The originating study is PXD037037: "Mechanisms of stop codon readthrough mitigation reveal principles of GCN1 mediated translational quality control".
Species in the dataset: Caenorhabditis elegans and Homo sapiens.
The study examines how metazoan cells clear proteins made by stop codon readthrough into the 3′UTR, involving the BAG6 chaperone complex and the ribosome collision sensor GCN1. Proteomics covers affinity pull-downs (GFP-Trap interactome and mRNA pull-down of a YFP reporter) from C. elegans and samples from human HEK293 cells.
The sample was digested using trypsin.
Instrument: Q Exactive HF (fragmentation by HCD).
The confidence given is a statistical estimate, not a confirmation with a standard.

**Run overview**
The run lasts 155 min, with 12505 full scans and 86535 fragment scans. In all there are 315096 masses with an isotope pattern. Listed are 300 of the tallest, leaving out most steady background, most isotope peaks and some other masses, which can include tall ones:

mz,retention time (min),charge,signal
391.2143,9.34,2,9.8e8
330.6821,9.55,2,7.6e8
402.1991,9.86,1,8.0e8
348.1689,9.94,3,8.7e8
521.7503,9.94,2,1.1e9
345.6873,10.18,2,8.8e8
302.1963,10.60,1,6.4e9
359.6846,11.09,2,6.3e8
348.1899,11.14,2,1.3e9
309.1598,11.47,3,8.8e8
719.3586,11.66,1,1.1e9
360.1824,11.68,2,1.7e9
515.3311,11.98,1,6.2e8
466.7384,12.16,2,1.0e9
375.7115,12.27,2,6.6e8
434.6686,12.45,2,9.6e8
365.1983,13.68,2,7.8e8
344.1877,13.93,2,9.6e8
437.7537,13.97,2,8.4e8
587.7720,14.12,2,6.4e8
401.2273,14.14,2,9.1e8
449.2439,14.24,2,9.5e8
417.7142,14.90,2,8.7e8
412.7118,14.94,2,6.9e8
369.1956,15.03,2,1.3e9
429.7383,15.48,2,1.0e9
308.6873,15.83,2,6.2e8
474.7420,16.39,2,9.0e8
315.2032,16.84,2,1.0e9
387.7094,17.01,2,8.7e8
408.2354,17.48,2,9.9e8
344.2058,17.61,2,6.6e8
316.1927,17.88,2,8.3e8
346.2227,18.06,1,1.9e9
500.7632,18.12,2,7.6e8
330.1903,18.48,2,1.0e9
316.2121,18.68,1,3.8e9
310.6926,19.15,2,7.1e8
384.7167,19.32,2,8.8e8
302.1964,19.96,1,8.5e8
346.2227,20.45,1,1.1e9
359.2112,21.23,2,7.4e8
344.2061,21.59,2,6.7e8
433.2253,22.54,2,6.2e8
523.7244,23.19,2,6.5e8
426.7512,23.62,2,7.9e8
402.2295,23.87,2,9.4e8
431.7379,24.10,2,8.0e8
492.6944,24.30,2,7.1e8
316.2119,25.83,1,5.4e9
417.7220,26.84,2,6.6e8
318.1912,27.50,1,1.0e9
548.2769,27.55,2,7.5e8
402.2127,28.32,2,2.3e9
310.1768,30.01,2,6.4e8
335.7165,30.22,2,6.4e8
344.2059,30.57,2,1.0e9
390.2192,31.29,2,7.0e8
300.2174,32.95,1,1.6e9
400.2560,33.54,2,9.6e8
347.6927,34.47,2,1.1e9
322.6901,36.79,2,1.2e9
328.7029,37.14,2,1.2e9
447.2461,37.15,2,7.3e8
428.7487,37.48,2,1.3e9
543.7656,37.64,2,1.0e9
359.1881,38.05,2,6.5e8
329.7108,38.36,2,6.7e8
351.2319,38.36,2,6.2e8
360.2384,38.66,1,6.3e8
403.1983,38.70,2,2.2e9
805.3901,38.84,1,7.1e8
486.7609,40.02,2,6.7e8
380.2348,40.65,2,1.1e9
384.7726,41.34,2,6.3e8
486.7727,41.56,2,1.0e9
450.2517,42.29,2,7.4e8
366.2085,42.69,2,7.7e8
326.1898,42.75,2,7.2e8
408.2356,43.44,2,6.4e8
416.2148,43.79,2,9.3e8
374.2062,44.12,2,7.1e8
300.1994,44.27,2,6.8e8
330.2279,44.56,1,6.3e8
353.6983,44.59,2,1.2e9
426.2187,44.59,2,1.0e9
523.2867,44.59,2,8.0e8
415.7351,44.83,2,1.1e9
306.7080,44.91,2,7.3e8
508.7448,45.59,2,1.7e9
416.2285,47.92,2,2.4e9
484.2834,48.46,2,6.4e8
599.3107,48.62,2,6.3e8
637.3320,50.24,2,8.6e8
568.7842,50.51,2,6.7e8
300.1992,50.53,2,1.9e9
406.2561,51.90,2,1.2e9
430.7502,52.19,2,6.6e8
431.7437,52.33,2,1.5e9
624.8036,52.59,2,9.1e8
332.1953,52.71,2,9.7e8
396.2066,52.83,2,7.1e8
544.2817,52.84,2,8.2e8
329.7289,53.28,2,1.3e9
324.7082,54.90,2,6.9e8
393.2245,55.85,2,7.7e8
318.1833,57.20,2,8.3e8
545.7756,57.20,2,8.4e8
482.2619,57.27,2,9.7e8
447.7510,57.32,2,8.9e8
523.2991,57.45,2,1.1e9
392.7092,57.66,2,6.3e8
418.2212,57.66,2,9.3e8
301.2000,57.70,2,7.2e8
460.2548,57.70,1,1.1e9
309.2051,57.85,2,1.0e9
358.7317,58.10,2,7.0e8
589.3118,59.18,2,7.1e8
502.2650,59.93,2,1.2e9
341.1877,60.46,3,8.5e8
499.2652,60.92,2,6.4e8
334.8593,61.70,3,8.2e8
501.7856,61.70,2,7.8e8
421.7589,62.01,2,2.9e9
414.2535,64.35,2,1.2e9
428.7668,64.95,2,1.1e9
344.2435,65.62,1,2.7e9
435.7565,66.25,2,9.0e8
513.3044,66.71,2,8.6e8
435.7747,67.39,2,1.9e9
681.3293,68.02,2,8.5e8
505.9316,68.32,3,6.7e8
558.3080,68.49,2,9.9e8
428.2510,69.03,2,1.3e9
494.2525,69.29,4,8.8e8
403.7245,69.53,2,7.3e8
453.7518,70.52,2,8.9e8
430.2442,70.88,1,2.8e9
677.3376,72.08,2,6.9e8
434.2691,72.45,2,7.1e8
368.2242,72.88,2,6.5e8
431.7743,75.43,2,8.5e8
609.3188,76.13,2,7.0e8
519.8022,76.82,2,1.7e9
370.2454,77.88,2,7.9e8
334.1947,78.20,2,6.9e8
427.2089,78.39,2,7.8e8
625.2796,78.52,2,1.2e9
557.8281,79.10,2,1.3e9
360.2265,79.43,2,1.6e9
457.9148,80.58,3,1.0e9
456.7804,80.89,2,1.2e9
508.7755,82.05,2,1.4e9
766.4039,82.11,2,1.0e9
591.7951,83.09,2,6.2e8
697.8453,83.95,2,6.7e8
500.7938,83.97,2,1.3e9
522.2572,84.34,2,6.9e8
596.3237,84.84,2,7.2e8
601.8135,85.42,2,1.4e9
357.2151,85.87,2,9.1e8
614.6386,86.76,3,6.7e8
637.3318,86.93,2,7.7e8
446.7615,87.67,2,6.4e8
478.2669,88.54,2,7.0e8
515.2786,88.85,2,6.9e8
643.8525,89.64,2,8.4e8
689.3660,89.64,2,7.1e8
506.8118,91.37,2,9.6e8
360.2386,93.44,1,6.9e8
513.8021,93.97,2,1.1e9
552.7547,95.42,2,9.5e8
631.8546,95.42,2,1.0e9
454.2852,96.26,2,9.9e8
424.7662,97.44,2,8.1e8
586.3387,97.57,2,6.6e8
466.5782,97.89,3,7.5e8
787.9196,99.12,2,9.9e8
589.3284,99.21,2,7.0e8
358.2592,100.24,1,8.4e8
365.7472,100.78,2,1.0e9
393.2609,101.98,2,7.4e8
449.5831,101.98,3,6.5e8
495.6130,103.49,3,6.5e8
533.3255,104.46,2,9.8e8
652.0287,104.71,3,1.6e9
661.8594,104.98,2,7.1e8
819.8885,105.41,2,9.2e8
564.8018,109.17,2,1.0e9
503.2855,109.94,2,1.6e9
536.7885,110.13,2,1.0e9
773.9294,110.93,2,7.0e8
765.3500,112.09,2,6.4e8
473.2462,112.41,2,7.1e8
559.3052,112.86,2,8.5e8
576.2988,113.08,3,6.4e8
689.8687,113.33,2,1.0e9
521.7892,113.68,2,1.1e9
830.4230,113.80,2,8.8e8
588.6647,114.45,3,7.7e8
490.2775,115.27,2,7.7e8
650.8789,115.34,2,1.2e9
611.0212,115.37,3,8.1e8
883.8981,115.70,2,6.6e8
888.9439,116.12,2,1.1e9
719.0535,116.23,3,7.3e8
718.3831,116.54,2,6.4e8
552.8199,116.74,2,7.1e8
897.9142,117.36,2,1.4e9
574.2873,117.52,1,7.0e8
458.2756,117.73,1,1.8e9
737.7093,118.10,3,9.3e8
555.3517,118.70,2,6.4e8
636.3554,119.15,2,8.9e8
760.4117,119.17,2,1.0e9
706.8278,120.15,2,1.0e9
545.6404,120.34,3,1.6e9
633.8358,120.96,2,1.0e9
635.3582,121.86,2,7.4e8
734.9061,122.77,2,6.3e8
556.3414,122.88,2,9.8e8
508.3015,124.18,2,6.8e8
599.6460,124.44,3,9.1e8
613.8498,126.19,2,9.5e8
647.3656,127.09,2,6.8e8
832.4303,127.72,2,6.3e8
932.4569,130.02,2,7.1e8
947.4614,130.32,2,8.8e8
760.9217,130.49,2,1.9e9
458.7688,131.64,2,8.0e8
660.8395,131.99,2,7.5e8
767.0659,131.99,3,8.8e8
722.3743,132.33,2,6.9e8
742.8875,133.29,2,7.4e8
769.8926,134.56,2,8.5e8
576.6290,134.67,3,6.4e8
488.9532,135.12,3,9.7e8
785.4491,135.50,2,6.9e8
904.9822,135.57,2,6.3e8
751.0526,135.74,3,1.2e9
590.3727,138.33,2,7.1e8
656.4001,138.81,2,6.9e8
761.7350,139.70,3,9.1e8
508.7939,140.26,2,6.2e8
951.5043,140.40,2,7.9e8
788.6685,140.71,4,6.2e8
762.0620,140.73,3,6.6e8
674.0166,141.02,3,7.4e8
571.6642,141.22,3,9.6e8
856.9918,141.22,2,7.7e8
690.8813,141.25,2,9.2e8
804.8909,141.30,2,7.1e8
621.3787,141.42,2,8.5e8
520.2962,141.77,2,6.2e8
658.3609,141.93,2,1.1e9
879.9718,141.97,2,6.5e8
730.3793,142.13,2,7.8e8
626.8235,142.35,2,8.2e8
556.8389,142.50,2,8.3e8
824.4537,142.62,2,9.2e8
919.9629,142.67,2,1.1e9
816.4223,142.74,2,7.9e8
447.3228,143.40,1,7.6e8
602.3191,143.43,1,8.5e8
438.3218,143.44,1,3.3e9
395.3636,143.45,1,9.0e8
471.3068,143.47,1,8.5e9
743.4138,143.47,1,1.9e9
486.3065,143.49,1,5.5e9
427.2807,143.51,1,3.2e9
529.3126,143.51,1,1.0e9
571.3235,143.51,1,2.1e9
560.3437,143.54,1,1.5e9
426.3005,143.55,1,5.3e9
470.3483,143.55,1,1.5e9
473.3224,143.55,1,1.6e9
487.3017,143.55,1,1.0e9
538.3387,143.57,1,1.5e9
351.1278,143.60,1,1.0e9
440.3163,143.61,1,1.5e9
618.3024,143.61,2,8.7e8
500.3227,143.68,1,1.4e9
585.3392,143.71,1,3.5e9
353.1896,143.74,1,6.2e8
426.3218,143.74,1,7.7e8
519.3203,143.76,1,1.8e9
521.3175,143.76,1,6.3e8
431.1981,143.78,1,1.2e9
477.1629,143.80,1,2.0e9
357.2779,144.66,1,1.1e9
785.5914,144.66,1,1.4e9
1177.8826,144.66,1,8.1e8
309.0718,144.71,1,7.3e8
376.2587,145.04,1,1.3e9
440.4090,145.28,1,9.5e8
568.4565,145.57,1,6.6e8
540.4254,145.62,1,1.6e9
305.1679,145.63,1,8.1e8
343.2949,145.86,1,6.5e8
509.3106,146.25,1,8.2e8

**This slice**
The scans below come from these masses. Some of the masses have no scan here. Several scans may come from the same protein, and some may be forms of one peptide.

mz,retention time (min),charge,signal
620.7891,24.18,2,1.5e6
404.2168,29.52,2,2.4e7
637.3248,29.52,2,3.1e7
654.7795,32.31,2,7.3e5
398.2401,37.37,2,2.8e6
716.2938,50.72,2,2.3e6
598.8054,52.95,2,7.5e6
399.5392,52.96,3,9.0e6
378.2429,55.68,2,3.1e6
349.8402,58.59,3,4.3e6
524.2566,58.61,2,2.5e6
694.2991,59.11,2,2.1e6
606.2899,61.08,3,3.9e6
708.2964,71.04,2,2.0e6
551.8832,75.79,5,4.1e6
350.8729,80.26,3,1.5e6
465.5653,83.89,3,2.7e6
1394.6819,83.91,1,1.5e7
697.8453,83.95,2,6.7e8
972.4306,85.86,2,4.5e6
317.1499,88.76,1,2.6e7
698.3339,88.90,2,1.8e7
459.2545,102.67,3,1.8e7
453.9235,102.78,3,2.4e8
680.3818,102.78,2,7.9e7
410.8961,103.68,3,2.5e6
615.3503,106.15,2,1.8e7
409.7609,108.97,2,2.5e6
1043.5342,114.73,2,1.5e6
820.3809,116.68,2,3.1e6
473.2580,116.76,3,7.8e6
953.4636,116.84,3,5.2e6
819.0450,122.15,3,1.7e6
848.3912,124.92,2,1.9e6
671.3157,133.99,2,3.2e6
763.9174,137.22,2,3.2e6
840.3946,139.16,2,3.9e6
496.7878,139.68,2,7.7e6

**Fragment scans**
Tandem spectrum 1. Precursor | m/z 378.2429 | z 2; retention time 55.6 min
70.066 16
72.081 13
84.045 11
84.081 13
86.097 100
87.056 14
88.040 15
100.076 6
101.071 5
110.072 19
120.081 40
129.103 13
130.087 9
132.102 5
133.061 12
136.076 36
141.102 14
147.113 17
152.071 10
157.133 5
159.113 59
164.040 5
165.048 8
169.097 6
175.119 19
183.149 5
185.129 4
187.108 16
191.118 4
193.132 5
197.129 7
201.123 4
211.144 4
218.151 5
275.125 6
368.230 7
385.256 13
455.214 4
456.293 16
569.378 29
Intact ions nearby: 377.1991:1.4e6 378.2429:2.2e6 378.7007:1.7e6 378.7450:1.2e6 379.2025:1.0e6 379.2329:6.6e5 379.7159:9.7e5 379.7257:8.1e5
Peaks accounted for: 86.097 -> L/I immonium | 159.113 -> a2 | 569.378 -> y5 | 175.119 -> y1 | 70.066 -> P immonium | 187.108 -> b2 | 456.293 -> y4 | 72.081 -> V immonium | 385.256 -> y3 | 368.230 -> y3-NH3 | 169.097 -> b2-H2O | 183.149 -> internal-PI-CO | 157.133 -> internal-LA-CO | 185.129 -> internal-LA | 201.123 -> internal-SL | 211.144 -> internal-PI
Ranking:
1) VSLAPIR 95%
From: Membrane-associated tyrosine- and threonine-specific cdc2-inhibitory kinase wee-1.3 (wee-1.3, O18209)

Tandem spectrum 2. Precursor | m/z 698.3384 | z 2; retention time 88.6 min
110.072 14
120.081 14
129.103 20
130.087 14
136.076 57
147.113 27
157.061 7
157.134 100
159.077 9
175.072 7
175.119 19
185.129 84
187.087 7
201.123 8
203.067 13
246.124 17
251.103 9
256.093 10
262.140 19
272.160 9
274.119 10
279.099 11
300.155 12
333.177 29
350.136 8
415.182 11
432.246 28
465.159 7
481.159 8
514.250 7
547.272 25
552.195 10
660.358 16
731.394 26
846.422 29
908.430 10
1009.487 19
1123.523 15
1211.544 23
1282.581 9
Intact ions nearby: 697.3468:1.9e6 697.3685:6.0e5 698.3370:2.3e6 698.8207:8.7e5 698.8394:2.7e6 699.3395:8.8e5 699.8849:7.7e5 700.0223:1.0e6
Peaks accounted for: 157.134 -> a2 | 185.129 -> b2 | 136.076 -> Y immonium | 846.422 -> y8 | 333.177 -> y3 | 432.246 -> y4 | 147.113 -> y1 | 731.394 -> y7 | 547.272 -> y5 | 1211.544 -> y11 | 129.103 -> y1-H2O | 1009.487 -> y9 | 262.140 -> y2 | 660.358 -> y6 | 130.087 -> y1-NH3 | 203.067 -> internal-SD | 300.155 -> internal-DAL | 415.182 -> internal-DALD | 279.099 -> internal-DY | 251.103 -> internal-DY-CO | 1282.581 -> y12 | 159.077 -> internal-AS | 272.160 -> b3 | 481.159 -> internal-SDYD | 350.136 -> internal-YDA | 175.072 -> internal-SD-CO | 465.159 -> internal-DYDA
Ranking:
1) LASDYDALDVAN[Deamidated]K 99%
From: Large ribosomal subunit protein uL23B (rpl-23A.2, Q20647)

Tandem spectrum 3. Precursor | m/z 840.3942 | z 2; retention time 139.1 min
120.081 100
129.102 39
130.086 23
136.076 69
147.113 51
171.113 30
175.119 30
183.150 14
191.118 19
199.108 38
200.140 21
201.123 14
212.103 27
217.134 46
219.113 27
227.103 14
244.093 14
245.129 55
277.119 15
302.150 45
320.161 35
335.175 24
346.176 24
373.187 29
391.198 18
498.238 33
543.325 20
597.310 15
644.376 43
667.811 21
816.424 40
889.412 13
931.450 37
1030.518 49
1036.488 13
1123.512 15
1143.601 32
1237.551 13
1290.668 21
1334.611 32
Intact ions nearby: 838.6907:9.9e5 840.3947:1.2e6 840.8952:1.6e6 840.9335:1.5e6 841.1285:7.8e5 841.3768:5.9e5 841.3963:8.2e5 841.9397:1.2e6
Peaks accounted for: 120.081 -> F immonium | 136.076 -> Y immonium | 245.129 -> b2 | 147.113 -> y1 | 217.134 -> a2 | 129.102 -> y1-H2O | 199.108 -> internal-PT | 320.161 -> internal-VYG | 498.238 -> y4 | 1334.611 -> y11 | 171.113 -> internal-PT-CO | 212.103 -> internal-PN | 335.175 -> y3 | 346.176 -> b3 | 130.086 -> y1-NH3 | 667.811 -> y11 2+ | 597.310 -> y5 | 277.119 -> internal-FE | 1123.512 -> y9 | 1036.488 -> y8 | 889.412 -> y7 | 1237.551 -> y10
Ranking:
1) FPTPNSFEYVYGMK 99%
From: RRM domain-containing protein (nono-1, B3GWA1)

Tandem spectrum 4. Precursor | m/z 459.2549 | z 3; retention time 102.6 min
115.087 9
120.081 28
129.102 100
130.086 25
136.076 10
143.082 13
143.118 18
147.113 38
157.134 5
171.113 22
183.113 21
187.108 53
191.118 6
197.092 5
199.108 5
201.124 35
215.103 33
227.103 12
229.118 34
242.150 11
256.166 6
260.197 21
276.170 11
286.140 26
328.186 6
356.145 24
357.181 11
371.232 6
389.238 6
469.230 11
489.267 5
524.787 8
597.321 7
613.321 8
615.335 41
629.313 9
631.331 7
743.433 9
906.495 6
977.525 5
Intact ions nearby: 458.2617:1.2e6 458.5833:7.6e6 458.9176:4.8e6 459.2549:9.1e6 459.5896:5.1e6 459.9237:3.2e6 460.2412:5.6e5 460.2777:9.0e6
Peaks accounted for: none made
Ranking: no confident match

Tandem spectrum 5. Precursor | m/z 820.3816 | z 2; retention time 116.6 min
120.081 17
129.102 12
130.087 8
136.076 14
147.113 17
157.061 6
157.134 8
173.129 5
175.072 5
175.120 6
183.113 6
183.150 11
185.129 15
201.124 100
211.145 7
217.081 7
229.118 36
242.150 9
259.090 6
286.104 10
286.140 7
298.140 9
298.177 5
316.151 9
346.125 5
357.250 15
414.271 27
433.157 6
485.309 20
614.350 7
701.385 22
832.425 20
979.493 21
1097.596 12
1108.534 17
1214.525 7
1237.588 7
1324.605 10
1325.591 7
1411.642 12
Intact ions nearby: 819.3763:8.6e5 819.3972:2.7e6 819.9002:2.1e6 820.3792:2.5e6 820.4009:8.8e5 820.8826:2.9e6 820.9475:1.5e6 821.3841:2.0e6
Peaks accounted for: 201.124 -> a2 | 229.118 -> b2 | 414.271 -> y4 | 701.385 -> y7 | 979.493 -> y9 | 832.425 -> y8 | 485.309 -> y5 | 120.081 -> F immonium | 147.113 -> y1 | 1108.534 -> y10 | 357.250 -> y3 | 129.102 -> y1-H2O | 1411.642 -> y13 | 183.150 -> internal-PI-CO | 1324.605 -> y12 | 298.140 -> b3-H2O | 316.151 -> b3 | 130.087 -> y1-NH3 | 217.081 -> internal-SE | 1237.588 -> y11 | 211.145 -> internal-PI | 614.350 -> y6 | 157.061 -> internal-SS-H2O | 433.157 -> internal-SSEE | 175.072 -> internal-SS | 346.125 -> internal-SEE
Ranking:
1) DISSEEFMSEAGPIK 99%
From: ATP-dependent RNA helicase A (rha-1, Q22307)

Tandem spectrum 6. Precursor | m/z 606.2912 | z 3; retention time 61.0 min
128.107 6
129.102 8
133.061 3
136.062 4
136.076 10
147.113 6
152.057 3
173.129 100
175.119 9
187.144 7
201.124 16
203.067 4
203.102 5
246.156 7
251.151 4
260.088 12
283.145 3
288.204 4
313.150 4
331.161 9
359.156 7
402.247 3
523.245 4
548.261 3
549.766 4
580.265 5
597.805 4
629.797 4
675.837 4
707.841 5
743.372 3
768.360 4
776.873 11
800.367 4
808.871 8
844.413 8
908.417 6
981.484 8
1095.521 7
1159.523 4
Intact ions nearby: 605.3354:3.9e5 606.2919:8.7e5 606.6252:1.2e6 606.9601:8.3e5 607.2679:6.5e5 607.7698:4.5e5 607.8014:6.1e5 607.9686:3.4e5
Peaks accounted for: 173.129 -> a2 | 201.124 -> b2 | 260.088 -> internal-SDG | 776.873 -> y14-CH4SO 2+ | 175.119 -> y1 | 981.484 -> y8-CH4SO | 808.871 -> y14 2+ | 844.413 -> y7-CH4SO | 359.156 -> internal-SDGV | 1095.521 -> y9-CH4SO | 908.417 -> y7 | 707.841 -> y12 2+ | 580.265 -> y9 2+ | 629.797 -> y10 2+ | 1159.523 -> y9 | 523.245 -> y8 2+ | 203.067 -> internal-SD | 288.204 -> y2 | 743.372 -> y6-CH4SO | 402.247 -> y3 | 548.261 -> y9-CH4SO 2+
Ranking:
1) SISDGVVNHTEM[Oxidation]ENLR 99%
From: Stromal interaction molecule 1 (stim-1, G5EF60)

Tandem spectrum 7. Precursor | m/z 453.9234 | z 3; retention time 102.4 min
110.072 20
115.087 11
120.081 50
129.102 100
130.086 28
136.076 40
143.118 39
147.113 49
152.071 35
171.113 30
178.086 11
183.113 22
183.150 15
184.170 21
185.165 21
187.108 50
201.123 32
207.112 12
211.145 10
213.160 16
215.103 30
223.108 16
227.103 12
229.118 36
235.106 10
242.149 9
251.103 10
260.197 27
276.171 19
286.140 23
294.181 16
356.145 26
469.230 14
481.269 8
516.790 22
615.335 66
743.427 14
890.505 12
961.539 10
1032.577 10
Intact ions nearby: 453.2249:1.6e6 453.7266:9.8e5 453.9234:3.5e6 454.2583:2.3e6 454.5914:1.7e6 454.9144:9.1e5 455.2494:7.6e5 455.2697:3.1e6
Peaks accounted for: 129.102 -> y1-H2O | 615.335 -> y5 | 120.081 -> F immonium | 147.113 -> y1 | 229.118 -> b2 | 201.123 -> a2 | 130.086 -> y1-NH3 | 260.197 -> y2 | 356.145 -> internal-PEE | 286.140 -> internal-DVA | 516.790 -> y9 2+ | 469.230 -> internal-PEEL | 743.427 -> y6 | 890.505 -> y7 | 961.539 -> y8 | 1032.577 -> y9 | 242.149 -> internal-VAA | 481.269 -> y8 2+
Ranking:
1) LDVAAFKPEELK 99%
From: Stress-induced protein 1 (sip-1, Q20363)

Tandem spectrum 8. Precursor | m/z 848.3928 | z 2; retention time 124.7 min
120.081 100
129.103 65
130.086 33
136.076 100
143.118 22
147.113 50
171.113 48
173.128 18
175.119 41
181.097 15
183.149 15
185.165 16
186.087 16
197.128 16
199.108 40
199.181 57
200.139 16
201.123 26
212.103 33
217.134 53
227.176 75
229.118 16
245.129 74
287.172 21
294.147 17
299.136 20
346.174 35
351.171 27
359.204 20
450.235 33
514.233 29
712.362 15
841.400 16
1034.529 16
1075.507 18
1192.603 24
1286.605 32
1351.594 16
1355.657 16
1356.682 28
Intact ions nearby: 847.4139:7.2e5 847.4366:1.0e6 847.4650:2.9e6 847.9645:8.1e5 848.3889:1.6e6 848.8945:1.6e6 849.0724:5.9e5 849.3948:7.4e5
Against scan 3, the neutral mass is about 16.00 Da heavier. Recurring here: scan 3's b2, b3 and y1. Moved by the same mass: that scan's y3 to 351.171, y4 to 514.233.
Peaks accounted for: 136.076 -> Y immonium | 120.081 -> F immonium | 245.129 -> b2 | 129.103 -> y1-H2O | 217.134 -> a2 | 147.113 -> y1 | 346.174 -> b3 | 130.086 -> y1-NH3 | 450.235 -> y4-CH4SO | 1286.605 -> y11-CH4SO | 514.233 -> y4 | 351.171 -> y3 | 287.172 -> y3-CH4SO | 299.136 -> internal-PNS | 1075.507 -> y9-CH4SO | 294.147 -> y2 | 712.362 -> y6-CH4SO
Ranking:
1) FPTPNSFEYVYGM[Oxidation]K 90%
From: RRM domain-containing protein (nono-1, B3GWA1)

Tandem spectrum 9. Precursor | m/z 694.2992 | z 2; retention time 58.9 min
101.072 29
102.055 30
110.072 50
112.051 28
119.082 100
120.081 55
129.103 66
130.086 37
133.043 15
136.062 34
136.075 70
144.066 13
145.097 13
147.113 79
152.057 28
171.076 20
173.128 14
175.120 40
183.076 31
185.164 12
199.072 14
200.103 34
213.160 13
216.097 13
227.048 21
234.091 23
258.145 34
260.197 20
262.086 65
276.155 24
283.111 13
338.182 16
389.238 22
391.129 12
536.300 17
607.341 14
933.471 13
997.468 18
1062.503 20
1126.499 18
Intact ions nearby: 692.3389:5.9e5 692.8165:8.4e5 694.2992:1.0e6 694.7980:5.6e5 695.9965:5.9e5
Peaks accounted for: 147.113 -> y1 | 129.103 -> y1-H2O | 262.086 -> b2 | 120.081 -> F immonium | 130.086 -> y1-NH3 | 258.145 -> y2-H2O | 102.055 -> E immonium | 276.155 -> y2 | 234.091 -> a2 | 389.238 -> y3 | 1062.503 -> y9-CH4SO | 997.468 -> y8 | 1126.499 -> y9 | 536.300 -> y4 | 133.043 -> C(cam) immonium | 607.341 -> y5 | 933.471 -> y8-CH4SO | 391.129 -> b3
Ranking:
1) TC[Carbamidomethyl]ENEM[Oxidation]AFLEK 99%
From: Stromal interaction molecule 1 (stim-1, G5EF60)

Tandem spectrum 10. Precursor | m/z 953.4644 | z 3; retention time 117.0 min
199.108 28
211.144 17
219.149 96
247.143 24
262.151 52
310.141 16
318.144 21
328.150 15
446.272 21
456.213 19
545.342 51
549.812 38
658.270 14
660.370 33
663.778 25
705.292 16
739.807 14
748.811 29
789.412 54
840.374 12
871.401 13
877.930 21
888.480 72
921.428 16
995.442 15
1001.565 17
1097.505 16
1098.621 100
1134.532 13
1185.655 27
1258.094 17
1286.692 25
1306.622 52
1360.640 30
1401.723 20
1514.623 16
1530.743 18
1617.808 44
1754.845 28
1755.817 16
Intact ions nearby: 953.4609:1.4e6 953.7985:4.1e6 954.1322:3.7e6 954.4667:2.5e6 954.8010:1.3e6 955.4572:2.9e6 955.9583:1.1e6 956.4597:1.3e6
Peaks accounted for: 1098.621 -> y10 | 219.149 -> a2 | 888.480 -> y8 | 789.412 -> y7 | 1306.622 -> y24 2+ | 262.151 -> y2 | 545.342 -> y5 | 1617.808 -> y15 | 549.812 -> y10 2+ | 660.370 -> y6 | 199.108 -> internal-PT | 1754.845 -> y16 | 1185.655 -> y11 | 1286.692 -> y12 | 247.143 -> b2 | 877.930 -> y16 2+ | 446.272 -> y4 | 1401.723 -> y13 | 456.213 -> internal-PTEQ | 1530.743 -> y14 | 1001.565 -> y9 | 1258.094 -> y23 2+ | 211.144 -> internal-PI | 310.141 -> internal-PTE-H2O | 328.150 -> internal-PTE | 658.270 -> internal-PTEQSD | 1134.532 -> y21-NH3 2+
Ranking:
1) FVPTEQSDSIHSEDTSPIVEDVAISR 99%
From: Stromal interaction molecule 1 (stim-1, G5EF60)

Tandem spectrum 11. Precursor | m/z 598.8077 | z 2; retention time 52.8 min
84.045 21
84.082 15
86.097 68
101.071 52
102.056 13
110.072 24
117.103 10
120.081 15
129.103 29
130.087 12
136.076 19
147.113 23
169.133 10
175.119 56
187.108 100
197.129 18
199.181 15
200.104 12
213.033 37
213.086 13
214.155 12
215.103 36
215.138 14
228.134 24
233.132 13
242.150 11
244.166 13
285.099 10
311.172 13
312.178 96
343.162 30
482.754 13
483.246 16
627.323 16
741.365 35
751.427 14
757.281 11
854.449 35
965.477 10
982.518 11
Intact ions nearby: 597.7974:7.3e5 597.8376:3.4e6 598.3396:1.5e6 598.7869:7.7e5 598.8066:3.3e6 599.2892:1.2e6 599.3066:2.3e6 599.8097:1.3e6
Peaks accounted for: 187.108 -> a2 | 312.178 -> y2 | 86.097 -> L/I immonium | 175.119 -> y1 | 101.071 -> Q immonium | 215.103 -> b2 | 741.365 -> y6 | 854.449 -> y7 | 343.162 -> b3 | 228.134 -> internal-VQ | 110.072 -> H immonium | 84.045 -> Q-NH3 immonium | 483.246 -> y8-NH3 2+ | 627.323 -> y5 | 482.754 -> y8-H2O 2+ | 214.155 -> internal-QL-CO | 242.150 -> internal-QL | 965.477 -> y8-NH3
Ranking:
1) DVQLNSLDHR 99%
From: Synaptobrevin-like protein (Q7KIS0)

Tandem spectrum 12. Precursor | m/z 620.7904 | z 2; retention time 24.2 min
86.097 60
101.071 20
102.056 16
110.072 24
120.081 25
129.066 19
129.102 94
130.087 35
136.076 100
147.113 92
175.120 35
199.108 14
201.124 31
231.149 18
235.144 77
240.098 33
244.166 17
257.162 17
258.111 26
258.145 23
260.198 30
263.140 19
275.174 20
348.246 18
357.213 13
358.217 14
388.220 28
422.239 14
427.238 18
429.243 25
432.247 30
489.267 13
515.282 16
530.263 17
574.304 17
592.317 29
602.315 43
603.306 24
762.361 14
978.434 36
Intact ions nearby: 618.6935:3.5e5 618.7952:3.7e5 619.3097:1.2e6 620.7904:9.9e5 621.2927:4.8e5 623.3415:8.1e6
Peaks accounted for: 136.076 -> Y immonium | 129.102 -> y1-H2O | 147.113 -> y1 | 235.144 -> a2 | 978.434 -> y9 | 130.087 -> y1-NH3 | 432.247 -> y4 | 263.140 -> b2 | 762.361 -> y7
Ranking:
1) VYDTTDNPSTK 90%
From: Cation-transporting ATPase catp-5 (catp-5, Q21286)

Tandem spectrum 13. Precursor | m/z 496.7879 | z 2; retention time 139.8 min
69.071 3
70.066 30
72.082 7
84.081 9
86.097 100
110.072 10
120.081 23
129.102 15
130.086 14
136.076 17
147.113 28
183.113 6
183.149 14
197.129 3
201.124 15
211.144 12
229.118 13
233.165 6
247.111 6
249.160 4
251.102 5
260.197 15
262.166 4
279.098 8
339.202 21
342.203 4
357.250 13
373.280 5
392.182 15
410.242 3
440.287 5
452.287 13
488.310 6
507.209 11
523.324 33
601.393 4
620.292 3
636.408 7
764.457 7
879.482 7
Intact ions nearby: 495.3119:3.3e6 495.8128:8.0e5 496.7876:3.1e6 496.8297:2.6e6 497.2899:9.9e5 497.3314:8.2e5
Peaks accounted for: 86.097 -> L/I immonium | 147.113 -> y1 | 136.076 -> Y immonium | 129.102 -> y1-H2O | 392.182 -> b3 | 201.124 -> a2 | 260.197 -> y2 | 130.086 -> y1-NH3 | 229.118 -> b2 | 507.209 -> internal-DYLD | 84.081 -> K-NH3 immonium | 279.098 -> internal-DY | 879.482 -> y7 | 764.457 -> y6 | 488.310 -> y4 | 373.280 -> y3 | 251.102 -> internal-DY-CO | 601.393 -> y5 | 342.203 -> internal-LDI | 620.292 -> b5
Ranking:
1) IDYLDILK 99%
From: ANK_REP_REGION domain-containing protein (CELE_F22G12.4, O45398)

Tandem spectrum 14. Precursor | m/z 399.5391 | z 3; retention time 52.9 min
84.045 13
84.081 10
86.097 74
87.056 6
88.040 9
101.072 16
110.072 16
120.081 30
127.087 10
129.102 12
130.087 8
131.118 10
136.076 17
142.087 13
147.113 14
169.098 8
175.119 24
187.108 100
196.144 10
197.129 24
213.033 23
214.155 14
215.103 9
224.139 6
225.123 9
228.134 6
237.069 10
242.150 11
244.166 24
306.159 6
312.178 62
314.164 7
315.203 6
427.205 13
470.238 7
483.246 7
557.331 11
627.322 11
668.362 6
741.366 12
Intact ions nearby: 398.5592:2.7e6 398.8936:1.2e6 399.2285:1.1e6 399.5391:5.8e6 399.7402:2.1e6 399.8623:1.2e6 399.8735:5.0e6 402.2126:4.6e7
Same neutral mass as scan 11, at another charge and at about the same time. Shared peaks include that scan's b2, y1, y2, y5 and y6.
Peaks accounted for: 187.108 -> a2 | 86.097 -> L/I immonium | 312.178 -> y2 | 175.119 -> y1 | 101.072 -> Q immonium | 110.072 -> H immonium | 214.155 -> internal-QL-CO | 427.205 -> y3 | 84.045 -> Q-NH3 immonium | 741.366 -> y6 | 627.322 -> y5 | 242.150 -> internal-QL | 88.040 -> a1 | 215.103 -> b2 | 483.246 -> y8-NH3 2+ | 314.164 -> y5 2+ | 228.134 -> internal-VQ | 87.056 -> N immonium
Ranking:
1) DVQLNSLDHR 99%
From: Synaptobrevin-like protein (Q7KIS0)

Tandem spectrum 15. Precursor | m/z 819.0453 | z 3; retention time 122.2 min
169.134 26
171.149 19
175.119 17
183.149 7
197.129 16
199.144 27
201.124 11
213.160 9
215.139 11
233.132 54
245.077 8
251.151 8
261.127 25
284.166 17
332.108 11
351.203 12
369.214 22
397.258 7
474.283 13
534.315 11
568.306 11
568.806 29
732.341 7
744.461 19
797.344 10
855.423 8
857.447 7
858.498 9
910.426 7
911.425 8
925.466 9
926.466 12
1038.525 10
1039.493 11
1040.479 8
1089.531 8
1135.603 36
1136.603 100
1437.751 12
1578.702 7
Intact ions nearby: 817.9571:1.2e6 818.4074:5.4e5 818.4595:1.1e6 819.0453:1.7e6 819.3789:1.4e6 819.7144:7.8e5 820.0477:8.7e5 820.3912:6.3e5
Peaks accounted for: 233.132 -> a2 | 261.127 -> b2 | 744.461 -> y6 | 197.129 -> b2-CH4SO | 332.108 -> internal-SDE | 534.315 -> y4 | 858.498 -> y7 | 732.341 -> y12 2+ | 397.258 -> y3 | 1578.702 -> y13
Ranking:
1) M[Oxidation]LSDELTADMDEETNPLHLHK 90%
From: Glutathione reductase, mitochondrial (gsr-1, Q93379)

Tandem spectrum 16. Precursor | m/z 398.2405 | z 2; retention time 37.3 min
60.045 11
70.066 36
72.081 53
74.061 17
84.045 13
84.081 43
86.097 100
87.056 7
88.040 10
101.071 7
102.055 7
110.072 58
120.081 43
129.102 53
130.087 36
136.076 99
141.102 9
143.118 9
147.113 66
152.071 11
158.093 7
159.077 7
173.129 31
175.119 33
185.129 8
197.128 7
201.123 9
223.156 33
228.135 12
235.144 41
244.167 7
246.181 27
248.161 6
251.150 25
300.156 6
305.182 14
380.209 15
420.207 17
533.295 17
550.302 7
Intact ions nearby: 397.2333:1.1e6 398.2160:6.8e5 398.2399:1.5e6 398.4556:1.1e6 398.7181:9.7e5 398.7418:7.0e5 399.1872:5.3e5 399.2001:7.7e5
Peaks accounted for: 86.097 -> L/I immonium | 147.113 -> y1 | 110.072 -> H immonium | 129.102 -> y1-H2O | 72.081 -> V immonium | 84.081 -> K-NH3 immonium | 130.087 -> y1-NH3 | 223.156 -> a2 | 246.181 -> y2 | 251.150 -> b2 | 88.040 -> D immonium | 550.302 -> b5 | 300.156 -> internal-AID
Ranking:
1) HIAIDVK 90%
From: Protein FRG1 homolog (frg-1, O18282)

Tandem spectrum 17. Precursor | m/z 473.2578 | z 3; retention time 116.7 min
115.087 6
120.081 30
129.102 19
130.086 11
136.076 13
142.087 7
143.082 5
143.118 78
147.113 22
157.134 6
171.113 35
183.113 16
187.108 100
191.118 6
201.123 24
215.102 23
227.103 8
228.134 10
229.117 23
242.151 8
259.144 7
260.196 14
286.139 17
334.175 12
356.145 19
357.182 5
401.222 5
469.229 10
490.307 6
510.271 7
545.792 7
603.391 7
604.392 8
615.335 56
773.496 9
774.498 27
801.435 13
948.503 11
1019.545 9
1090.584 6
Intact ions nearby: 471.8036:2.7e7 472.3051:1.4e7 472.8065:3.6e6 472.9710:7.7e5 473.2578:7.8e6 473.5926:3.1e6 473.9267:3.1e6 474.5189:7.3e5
Relative to scan 7, the neutral mass is about 58.00 Da heavier. Shared peaks include that scan's b2, y1, y2 and y5. Moved by the same mass, divided by the ion's charge: scan 7's y6 to 801.435, y7 to 948.503, y8 to 1019.545, y8 2+ to 510.271, y9 to 1090.584.
Peaks accounted for: 615.335 -> y5 | 120.081 -> F immonium | 201.123 -> a2 | 229.117 -> b2 | 147.113 -> y1 | 129.102 -> y1-H2O | 356.145 -> internal-PEE | 286.139 -> internal-DVA | 260.196 -> y2 | 801.435 -> y6 | 130.086 -> y1-NH3 | 948.503 -> y7 | 469.229 -> internal-PEEL | 1019.545 -> y8 | 242.151 -> internal-VAA | 510.271 -> y8 2+ | 545.792 -> y9 2+ | 1090.584 -> y9 | 401.222 -> y6 2+
Ranking:
1) LDVAAFK[Carboxymethyl]PEELK 75%
From: Stress-induced protein 1 (sip-1, Q20363), if the peptide is right

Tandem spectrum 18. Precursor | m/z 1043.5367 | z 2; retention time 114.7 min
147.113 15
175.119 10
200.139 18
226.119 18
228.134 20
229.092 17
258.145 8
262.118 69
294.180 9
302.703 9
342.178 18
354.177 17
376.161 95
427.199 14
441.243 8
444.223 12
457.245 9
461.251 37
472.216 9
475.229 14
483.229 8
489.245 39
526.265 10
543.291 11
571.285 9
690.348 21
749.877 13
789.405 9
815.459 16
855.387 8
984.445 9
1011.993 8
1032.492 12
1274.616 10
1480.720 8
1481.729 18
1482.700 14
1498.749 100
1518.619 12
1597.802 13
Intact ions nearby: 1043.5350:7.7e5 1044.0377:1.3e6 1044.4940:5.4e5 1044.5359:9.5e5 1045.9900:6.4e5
Peaks accounted for: 1498.749 -> y13 | 376.161 -> b3 | 262.118 -> b2 | 489.245 -> b4 | 461.251 -> a4 | 690.348 -> y6 | 228.134 -> internal-NI | 342.178 -> internal-NNI | 1481.729 -> y13-NH3 | 200.139 -> internal-NI-CO | 226.119 -> internal-PQ | 229.092 -> internal-NN | 354.177 -> internal-PQQ | 147.113 -> y1 | 749.877 -> y13 2+ | 1597.802 -> y14 | 1032.492 -> y9 | 543.291 -> y5-H2O | 789.405 -> y7 | 571.285 -> b5-NH3 | 472.216 -> b4-NH3 | 441.243 -> internal-NNIV | 258.145 -> y2-NH3
Ranking:
1) FNNIVPQQLNEVENTAQK 90%
From: Stress-induced protein 1 (sip-1, Q20363)

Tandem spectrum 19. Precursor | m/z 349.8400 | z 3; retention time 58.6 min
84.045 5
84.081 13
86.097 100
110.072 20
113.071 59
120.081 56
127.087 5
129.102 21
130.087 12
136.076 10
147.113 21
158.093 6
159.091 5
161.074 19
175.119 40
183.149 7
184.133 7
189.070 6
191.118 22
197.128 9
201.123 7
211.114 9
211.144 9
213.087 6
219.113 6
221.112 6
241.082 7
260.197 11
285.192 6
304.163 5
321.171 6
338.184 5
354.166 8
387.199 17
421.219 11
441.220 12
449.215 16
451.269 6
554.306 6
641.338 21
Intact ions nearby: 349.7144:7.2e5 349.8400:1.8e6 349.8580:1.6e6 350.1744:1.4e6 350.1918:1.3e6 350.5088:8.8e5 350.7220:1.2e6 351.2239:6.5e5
Peaks accounted for: 86.097 -> L/I immonium | 120.081 -> F immonium | 175.119 -> y1 | 191.118 -> internal-AF-CO | 641.338 -> y5 | 110.072 -> H immonium | 161.074 -> a2 | 441.220 -> y3 | 421.219 -> y7-H2O 2+ | 201.123 -> internal-SL | 189.070 -> b2 | 221.112 -> y3 2+ | 219.113 -> internal-AF | 321.171 -> y5 2+ | 158.093 -> y1-NH3 | 554.306 -> y4 | 304.163 -> y2 | 84.045 -> E-H2O immonium | 338.184 -> internal-SLH
Ranking:
1) GMAFSLHER 99%
From: Malic enzyme (men-1, Q9U296)

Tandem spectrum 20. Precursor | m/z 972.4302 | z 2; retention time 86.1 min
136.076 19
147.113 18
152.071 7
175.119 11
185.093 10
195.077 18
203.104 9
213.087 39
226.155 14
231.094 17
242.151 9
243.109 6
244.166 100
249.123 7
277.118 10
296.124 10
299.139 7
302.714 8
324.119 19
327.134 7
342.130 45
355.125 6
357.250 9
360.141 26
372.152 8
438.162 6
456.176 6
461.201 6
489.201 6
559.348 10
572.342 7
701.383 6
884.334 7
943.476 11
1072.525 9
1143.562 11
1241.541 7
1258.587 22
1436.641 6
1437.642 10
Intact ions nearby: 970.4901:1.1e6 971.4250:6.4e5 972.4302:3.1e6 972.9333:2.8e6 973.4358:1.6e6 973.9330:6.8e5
Peaks accounted for: none made
Ranking: unidentified

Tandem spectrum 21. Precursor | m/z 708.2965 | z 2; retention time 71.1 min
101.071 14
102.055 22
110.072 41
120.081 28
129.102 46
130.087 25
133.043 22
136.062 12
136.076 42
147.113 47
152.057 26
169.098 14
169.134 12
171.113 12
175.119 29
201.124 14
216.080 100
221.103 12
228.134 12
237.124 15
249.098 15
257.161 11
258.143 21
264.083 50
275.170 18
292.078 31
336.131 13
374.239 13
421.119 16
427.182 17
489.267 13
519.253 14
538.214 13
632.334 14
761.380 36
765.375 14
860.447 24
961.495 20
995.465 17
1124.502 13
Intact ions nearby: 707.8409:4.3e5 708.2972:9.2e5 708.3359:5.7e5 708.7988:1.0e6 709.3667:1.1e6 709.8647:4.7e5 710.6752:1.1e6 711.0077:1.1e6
Peaks accounted for: 264.083 -> a2 | 147.113 -> y1 | 129.102 -> y1-H2O | 292.078 -> b2 | 120.081 -> F immonium | 130.087 -> y1-NH3 | 133.043 -> a1 | 102.055 -> E immonium | 258.143 -> y2-NH3 | 275.170 -> y2 | 995.465 -> y8 | 421.119 -> b3 | 101.071 -> Q immonium | 765.375 -> y6 | 374.239 -> y3 | 489.267 -> y4 | 1124.502 -> y9 | 257.161 -> y2-H2O
Ranking:
1) C[Carbamidomethyl]METEFEDVQK 99%
From: Stromal interaction molecule 1 (stim-1, G5EF60)

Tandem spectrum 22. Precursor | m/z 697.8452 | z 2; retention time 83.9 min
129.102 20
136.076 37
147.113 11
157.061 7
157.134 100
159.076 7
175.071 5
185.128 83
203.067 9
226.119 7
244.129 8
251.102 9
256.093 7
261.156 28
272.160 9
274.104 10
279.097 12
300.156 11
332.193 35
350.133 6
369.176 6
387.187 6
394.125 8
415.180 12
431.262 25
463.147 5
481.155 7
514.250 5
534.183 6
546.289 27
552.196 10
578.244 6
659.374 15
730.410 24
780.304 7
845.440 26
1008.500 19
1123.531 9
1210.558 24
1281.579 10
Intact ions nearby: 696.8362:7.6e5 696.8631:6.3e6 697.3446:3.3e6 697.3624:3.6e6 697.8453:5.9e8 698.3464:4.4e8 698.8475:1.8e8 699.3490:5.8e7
Relative to scan 2, this peptide measures about 0.99 Da lighter. Recurring here: scan 2's b2, b3 and y1. Moved by the same mass: scan 2's y2 to 261.156, y3 to 332.193, y4 to 431.262, y5 to 546.289, y6 to 659.374.
Peaks accounted for: 157.134 -> a2 | 185.128 -> b2 | 136.076 -> Y immonium | 332.193 -> y3 | 261.156 -> y2 | 546.289 -> y5 | 845.440 -> y8 | 431.262 -> y4 | 730.410 -> y7 | 1210.558 -> y11 | 129.102 -> y1-H2O | 1008.500 -> y9 | 659.374 -> y6 | 279.097 -> internal-DY | 415.180 -> internal-DALD | 300.156 -> internal-DAL | 147.113 -> y1 | 274.104 -> internal-ASD | 251.102 -> internal-DY-CO | 272.160 -> b3 | 1123.531 -> y10 | 203.067 -> internal-SD | 394.125 -> internal-DYD | 244.129 -> y2-NH3 | 481.155 -> internal-SDYD | 159.076 -> internal-AS | 256.093 -> internal-ASD-H2O | 387.187 -> b4 | 350.133 -> internal-YDA | 369.176 -> b4-H2O | 175.071 -> internal-SD-CO
Ranking:
1) LASDYDALDVANK 99%
From: Large ribosomal subunit protein uL23B (rpl-23A.2, Q20647)

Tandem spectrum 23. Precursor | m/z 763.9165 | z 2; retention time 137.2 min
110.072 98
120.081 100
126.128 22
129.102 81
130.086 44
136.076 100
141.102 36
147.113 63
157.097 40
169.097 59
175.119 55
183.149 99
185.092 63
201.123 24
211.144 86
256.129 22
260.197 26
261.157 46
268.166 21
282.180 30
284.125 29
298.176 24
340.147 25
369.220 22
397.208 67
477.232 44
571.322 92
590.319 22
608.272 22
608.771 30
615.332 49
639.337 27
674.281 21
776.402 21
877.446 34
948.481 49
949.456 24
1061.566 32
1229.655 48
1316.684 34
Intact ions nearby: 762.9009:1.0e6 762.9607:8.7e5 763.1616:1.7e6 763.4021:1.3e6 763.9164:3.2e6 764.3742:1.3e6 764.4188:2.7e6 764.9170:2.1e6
Peaks accounted for: 183.149 -> a2 | 211.144 -> b2 | 129.102 -> y1-H2O | 147.113 -> y1 | 615.332 -> y11 2+ | 948.481 -> y8 | 1229.655 -> y11 | 261.157 -> y2 | 130.086 -> y1-NH3 | 477.232 -> y4 | 877.446 -> y7 | 1316.684 -> y12 | 1061.566 -> y9 | 282.180 -> internal-PAL | 298.176 -> b3 | 256.129 -> internal-SPA | 590.319 -> y5 | 776.402 -> y6
Ranking:
1) IPSPALATWISENK 99%
From: ANK_REP_REGION domain-containing protein (CELE_F22G12.4, O45398)

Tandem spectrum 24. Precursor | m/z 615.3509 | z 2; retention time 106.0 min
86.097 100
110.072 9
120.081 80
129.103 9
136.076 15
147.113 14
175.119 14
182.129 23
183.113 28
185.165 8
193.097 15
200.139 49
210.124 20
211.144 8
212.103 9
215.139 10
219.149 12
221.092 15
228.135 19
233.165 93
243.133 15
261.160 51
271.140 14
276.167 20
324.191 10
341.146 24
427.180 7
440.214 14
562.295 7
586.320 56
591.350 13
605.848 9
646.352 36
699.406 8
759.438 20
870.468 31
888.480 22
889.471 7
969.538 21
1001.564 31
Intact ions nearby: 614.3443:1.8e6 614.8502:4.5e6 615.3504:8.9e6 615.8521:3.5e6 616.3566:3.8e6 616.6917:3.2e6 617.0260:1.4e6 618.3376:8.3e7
Peaks accounted for: 86.097 -> L/I immonium | 233.165 -> a2 | 120.081 -> F immonium | 586.320 -> y5 | 261.160 -> b2 | 870.468 -> y8 | 341.146 -> internal-PNE | 969.538 -> y9 | 440.214 -> internal-PNEV | 147.113 -> y1 | 271.140 -> internal-VGN | 212.103 -> internal-PN | 129.103 -> y1-H2O | 211.144 -> internal-LP | 699.406 -> y6
Ranking:
1) LFVGNLPNEVK 90%
From: RRM domain-containing protein (nono-1, B3GWA1)
Looks chimeric with: QVIELGALETR/2 at m/z 614.85, with 175.119 -> y1 | 228.135 -> b2 | 276.167 -> y2 | 646.352 -> y6 | 759.438 -> y7 | 888.480 -> y8 | 1001.564 -> y9

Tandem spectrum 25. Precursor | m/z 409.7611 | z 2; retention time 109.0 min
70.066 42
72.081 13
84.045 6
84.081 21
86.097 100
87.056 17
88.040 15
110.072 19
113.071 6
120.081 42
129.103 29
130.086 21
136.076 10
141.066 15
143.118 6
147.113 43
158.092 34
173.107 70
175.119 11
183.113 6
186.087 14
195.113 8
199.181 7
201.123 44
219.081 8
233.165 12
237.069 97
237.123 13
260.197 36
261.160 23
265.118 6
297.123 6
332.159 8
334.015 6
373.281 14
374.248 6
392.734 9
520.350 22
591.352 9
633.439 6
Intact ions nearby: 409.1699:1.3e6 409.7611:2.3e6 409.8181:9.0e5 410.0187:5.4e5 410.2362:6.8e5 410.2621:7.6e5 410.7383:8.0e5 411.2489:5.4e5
Peaks accounted for: 86.097 -> L/I immonium | 147.113 -> y1 | 120.081 -> F immonium | 260.197 -> y2 | 158.092 -> a2 | 129.103 -> y1-H2O | 520.350 -> y4 | 130.086 -> y1-NH3 | 84.081 -> K-NH3 immonium | 87.056 -> a1 | 186.087 -> b2 | 373.281 -> y3 | 633.439 -> y5
Ranking:
1) NALFILK 98%
From: U6 snRNA-specific terminal uridylyltransferase (usip-1, Q23652) (or a close relative)

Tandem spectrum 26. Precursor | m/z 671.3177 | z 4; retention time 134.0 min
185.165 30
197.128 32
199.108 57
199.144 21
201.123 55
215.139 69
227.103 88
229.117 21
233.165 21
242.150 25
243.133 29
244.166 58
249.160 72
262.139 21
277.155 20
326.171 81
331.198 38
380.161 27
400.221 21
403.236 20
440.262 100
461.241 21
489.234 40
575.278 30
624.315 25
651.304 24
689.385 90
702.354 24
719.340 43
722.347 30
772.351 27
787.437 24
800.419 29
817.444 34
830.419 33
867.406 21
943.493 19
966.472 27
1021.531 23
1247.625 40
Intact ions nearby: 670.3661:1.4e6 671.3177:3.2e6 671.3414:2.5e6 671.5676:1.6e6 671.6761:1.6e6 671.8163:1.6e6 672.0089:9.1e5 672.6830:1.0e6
Peaks accounted for: 215.139 -> a2 | 575.278 -> y5 | 722.347 -> y6 | 243.133 -> b2 | 651.304 -> y11 2+
Ranking:
1) ELSPTVSNEM[Oxidation]LYHAFSHFGDVER isolated at M+1 50%
2) ELSP[Oxidation]TVSNEMLYHAFSHFGDVER isolated at M+1 5%
The fragments leave the site open.
From: RRM domain-containing protein (nono-1, B3GWA1), if the peptide is right

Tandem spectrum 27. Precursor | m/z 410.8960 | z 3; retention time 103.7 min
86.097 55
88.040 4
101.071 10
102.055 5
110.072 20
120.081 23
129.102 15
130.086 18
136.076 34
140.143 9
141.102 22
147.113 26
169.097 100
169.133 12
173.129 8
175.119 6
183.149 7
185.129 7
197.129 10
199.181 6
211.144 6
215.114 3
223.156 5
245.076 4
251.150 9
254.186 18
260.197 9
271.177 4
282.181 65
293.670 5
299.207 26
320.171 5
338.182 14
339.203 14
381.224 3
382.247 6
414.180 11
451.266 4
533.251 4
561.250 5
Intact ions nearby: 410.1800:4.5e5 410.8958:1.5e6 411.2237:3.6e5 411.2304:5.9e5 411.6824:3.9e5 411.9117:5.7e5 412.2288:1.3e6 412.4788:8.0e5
Peaks accounted for: 86.097 -> L/I immonium | 136.076 -> Y immonium | 147.113 -> y1 | 110.072 -> H immonium | 130.086 -> y1-NH3 | 129.102 -> y1-H2O | 338.182 -> b3 | 260.197 -> y2 | 173.129 -> a2 | 102.055 -> E immonium | 320.171 -> b3-H2O | 451.266 -> b4 | 88.040 -> D immonium
Ranking:
1) SLHIYDELIK 75%
From: UBR-type domain-containing protein (ubr-4, A0A0S4XR36), if the peptide is right

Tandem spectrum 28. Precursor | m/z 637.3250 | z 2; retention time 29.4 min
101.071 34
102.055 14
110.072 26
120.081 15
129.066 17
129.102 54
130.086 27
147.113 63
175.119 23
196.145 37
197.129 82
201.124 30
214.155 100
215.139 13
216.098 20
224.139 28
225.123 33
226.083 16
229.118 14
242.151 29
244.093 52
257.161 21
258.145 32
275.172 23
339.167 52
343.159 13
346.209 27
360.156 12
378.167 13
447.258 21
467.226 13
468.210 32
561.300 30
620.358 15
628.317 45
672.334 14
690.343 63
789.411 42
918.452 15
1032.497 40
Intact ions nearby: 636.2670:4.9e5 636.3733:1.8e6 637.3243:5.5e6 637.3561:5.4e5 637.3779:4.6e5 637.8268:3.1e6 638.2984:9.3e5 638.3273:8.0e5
Compared with scan 18, this peptide measures about 812.42 Da lighter. The peaks in common include scan 18's y1, y6, y7 and y9.
Peaks accounted for: 214.155 -> a2 | 147.113 -> y1 | 690.343 -> y6 | 129.102 -> y1-H2O | 339.167 -> b3-NH3 | 244.093 -> internal-NE | 628.317 -> p-H2O 2+ | 789.411 -> y7 | 1032.497 -> y9 | 101.071 -> a1 | 225.123 -> b2-NH3 | 468.210 -> b4-NH3 | 258.145 -> y2-NH3 | 201.124 -> internal-EV-CO | 561.300 -> y5 | 242.151 -> b2 | 224.139 -> b2-H2O | 130.086 -> y1-NH3 | 346.209 -> y3 | 275.172 -> y2 | 447.258 -> y4 | 257.161 -> y2-H2O | 216.098 -> internal-NT | 226.083 -> internal-NE-H2O | 918.452 -> y8 | 102.055 -> E immonium | 672.334 -> y6-H2O | 229.118 -> internal-EV | 467.226 -> b4-H2O | 343.159 -> internal-NEV
Ranking:
1) QLNEVENTAQK 99%
From: Stress-induced protein 1 (sip-1, Q20363)

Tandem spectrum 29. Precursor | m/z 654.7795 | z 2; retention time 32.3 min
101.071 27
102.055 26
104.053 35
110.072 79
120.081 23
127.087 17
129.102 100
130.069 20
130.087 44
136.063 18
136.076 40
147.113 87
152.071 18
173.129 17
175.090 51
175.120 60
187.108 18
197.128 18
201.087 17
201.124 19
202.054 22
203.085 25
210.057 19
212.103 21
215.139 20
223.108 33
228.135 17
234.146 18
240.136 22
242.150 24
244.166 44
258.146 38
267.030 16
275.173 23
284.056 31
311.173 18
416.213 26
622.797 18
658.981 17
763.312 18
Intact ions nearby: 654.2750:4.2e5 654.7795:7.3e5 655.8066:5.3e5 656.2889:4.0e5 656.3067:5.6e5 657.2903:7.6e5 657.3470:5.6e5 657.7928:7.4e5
Peaks accounted for: 129.102 -> y1-H2O | 147.113 -> y1 | 175.090 -> a2 | 130.087 -> y1-NH3 | 258.146 -> y2-NH3 | 104.053 -> M immonium | 101.071 -> Q immonium | 102.055 -> E immonium | 203.085 -> b2 | 275.173 -> y2 | 763.312 -> y6
Ranking:
1) MANDLEDEDQK isolated at M+1 70%
From: UBR-type domain-containing protein (ubr-4, A0A0S4XR36), if the peptide is right

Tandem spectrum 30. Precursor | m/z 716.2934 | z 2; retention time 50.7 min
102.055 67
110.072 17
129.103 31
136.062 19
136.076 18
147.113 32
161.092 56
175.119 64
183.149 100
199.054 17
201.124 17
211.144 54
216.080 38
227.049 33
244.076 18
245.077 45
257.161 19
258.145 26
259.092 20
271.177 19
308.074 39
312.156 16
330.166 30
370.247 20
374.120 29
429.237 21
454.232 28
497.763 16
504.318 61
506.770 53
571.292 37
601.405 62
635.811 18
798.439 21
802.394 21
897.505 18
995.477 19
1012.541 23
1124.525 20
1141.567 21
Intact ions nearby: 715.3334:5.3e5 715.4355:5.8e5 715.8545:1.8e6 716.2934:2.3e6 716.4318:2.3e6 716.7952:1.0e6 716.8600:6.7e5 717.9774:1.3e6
Compared with scan 21, the neutral mass is about 15.99 Da heavier. Shared peaks include scan 21's y1, y8 and y9. Shifted by that mass: that scan's b2 to 308.074.
Peaks accounted for: 102.055 -> E immonium | 308.074 -> b2 | 147.113 -> y1 | 129.103 -> y1-H2O | 258.145 -> y2-NH3 | 1124.525 -> y9 | 257.161 -> y2-H2O | 995.477 -> y8 | 244.076 -> b2-CH4SO
Ranking:
1) C[Carbamidomethyl]M[Oxidation]ETEFEDVQK 90%
From: Stromal interaction molecule 1 (stim-1, G5EF60)

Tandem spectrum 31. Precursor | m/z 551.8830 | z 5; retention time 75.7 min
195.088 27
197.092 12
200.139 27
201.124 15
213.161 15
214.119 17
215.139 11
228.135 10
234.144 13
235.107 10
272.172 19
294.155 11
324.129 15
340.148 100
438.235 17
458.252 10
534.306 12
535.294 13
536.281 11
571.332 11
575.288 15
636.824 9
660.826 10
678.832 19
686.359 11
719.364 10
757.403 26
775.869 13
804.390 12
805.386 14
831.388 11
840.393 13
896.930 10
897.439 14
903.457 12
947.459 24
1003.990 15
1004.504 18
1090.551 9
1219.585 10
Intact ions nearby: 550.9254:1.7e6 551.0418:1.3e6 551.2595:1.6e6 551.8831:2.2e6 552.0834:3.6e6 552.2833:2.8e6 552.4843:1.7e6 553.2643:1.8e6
Peaks accounted for: 947.459 -> y16 2+ | 678.832 -> y11 2+ | 214.119 -> b2 | 438.235 -> y4 | 1003.990 -> y17 2+ | 324.129 -> internal-EGH | 575.288 -> y5 | 805.386 -> y7 | 897.439 -> y15 2+ isotope | 775.869 -> y13 2+ | 234.144 -> y2 | 840.393 -> y14 2+ | 197.092 -> b2-NH3 | 294.155 -> internal-GHV | 831.388 -> y14-H2O 2+ | 1219.585 -> y10 | 896.930 -> y15 2+ | 1090.551 -> y9
Ranking:
1) VNLEGHVLTIEGHHEVK[Carboxymethyl]TEHGFSK 75%
From: Stress-induced protein 1 (sip-1, Q20363), if the peptide is right

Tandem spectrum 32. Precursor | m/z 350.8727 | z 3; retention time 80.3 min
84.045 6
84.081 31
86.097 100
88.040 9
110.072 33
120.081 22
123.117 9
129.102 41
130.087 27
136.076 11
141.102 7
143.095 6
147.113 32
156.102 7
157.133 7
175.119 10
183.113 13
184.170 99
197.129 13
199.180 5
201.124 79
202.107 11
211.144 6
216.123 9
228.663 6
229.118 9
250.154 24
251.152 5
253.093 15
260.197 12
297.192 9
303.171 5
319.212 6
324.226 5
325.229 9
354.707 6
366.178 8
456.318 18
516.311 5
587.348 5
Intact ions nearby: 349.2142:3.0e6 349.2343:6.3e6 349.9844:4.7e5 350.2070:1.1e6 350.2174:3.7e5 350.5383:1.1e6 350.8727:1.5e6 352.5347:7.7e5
Peaks accounted for: 86.097 -> L/I immonium | 201.124 -> a2 | 129.102 -> y1-H2O | 110.072 -> H immonium | 147.113 -> y1 | 84.081 -> K-NH3 immonium | 130.087 -> y1-NH3 | 456.318 -> y4 | 253.093 -> internal-DH | 197.129 -> internal-PV | 260.197 -> y2 | 229.118 -> b2 | 88.040 -> a1 | 297.192 -> y5 2+ | 366.178 -> internal-LDH | 354.707 -> y6 2+ | 228.663 -> y4 2+
Ranking:
1) DLLDHPVIK isolated at M+1 99%
From: Membrane-associated tyrosine- and threonine-specific cdc2-inhibitory kinase wee-1.3 (wee-1.3, O18209)

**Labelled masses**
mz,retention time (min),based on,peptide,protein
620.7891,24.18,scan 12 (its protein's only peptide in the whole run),VYDTTDNPSTK,catp-5 (rests on one peptide)
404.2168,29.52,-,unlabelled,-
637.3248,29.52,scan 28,QLNEVENTAQK,sip-1
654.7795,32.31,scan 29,MANDLEDEDQK isolated at M+1 (uncertain),"ubr-4, if the peptide is right"
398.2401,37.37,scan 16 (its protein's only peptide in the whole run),HIAIDVK,frg-1 (rests on one peptide)
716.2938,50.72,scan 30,C[Carbamidomethyl]M[Oxidation]ETEFEDVQK,stim-1
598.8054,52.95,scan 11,DVQLNSLDHR,Synaptobrevin-like protein (Q7KIS0)
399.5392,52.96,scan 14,DVQLNSLDHR,Synaptobrevin-like protein (Q7KIS0)
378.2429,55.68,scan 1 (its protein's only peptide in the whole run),VSLAPIR,wee-1.3 (rests on one peptide)
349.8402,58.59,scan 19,GMAFSLHER,men-1
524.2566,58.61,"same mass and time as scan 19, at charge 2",GMAFSLHER,men-1
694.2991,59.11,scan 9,TC[Carbamidomethyl]ENEM[Oxidation]AFLEK,stim-1
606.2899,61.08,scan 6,SISDGVVNHTEM[Oxidation]ENLR,stim-1
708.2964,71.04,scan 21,C[Carbamidomethyl]METEFEDVQK,stim-1
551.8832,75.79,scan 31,VNLEGHVLTIEGHHEVK[Carboxymethyl]TEHGFSK (uncertain),"sip-1, if the peptide is right"
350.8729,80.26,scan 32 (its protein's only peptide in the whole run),DLLDHPVIK isolated at M+1,wee-1.3 (rests on one peptide)
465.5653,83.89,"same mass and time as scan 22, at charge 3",LASDYDALDVANK,rpl-23A.2
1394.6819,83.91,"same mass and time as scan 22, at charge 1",LASDYDALDVANK,rpl-23A.2
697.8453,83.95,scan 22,LASDYDALDVANK,rpl-23A.2
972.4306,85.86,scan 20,unlabelled,-
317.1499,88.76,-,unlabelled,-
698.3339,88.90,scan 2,LASDYDALDVAN[Deamidated]K,rpl-23A.2
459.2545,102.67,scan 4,unlabelled,-
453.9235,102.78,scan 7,LDVAAFKPEELK,sip-1
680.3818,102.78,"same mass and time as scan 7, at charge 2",LDVAAFKPEELK,sip-1
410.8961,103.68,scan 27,SLHIYDELIK (uncertain),"ubr-4, if the peptide is right"
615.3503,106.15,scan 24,LFVGNLPNEVK,nono-1
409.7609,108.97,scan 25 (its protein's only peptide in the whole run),NALFILK,usip-1 (or a close relative) (rests on one peptide)
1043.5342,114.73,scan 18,FNNIVPQQLNEVENTAQK,sip-1
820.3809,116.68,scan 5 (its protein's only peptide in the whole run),DISSEEFMSEAGPIK,rha-1 (rests on one peptide)
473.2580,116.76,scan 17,LDVAAFK[Carboxymethyl]PEELK (uncertain),"sip-1, if the peptide is right"
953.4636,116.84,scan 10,FVPTEQSDSIHSEDTSPIVEDVAISR,stim-1
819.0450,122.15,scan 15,M[Oxidation]LSDELTADMDEETNPLHLHK,gsr-1
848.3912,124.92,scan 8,FPTPNSFEYVYGM[Oxidation]K,nono-1
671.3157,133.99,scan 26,ELSPTVSNEM[Oxidation]LYHAFSHFGDVER isolated at M+1 (uncertain),"nono-1, if the peptide is right"
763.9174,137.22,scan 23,IPSPALATWISENK,ANK_REP_REGION domain-containing protein (O45398)
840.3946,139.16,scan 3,FPTPNSFEYVYGMK,nono-1
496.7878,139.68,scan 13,IDYLDILK,ANK_REP_REGION domain-containing protein (O45398)

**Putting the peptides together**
- Scans 1 and 32: 2 peptides of Membrane-associated tyrosine- and threonine-specific cdc2-inhibitory kinase wee-1.3 (wee-1.3, O18209). These scans cover residues 138-144 and 348-356 of its 677 residues.
- Scans 3, 8 and 24: 2 peptides of RRM domain-containing protein (nono-1, B3GWA1). These scans cover residues 118-128 and 298-311 of its 562 residues. Scan 26 may belong here too.
- Scans 6, 9, 10, 21 and 30: 4 peptides of Stromal interaction molecule 1 (stim-1, G5EF60). These scans cover residues 232-242, 252-267, 297-307 and 451-476 of its 530 residues.
- Scans 7, 18 and 28: 3 peptides of Stress-induced protein 1 (sip-1, Q20363). These scans cover residues 35-52 and 57-68 of its 159 residues. Scans 17 and 31 may belong here too.
- Scans 13 and 23: 2 peptides of ANK_REP_REGION domain-containing protein (CELE_F22G12.4, O45398). These scans cover residues 9-16 and 337-350 of its 1107 residues.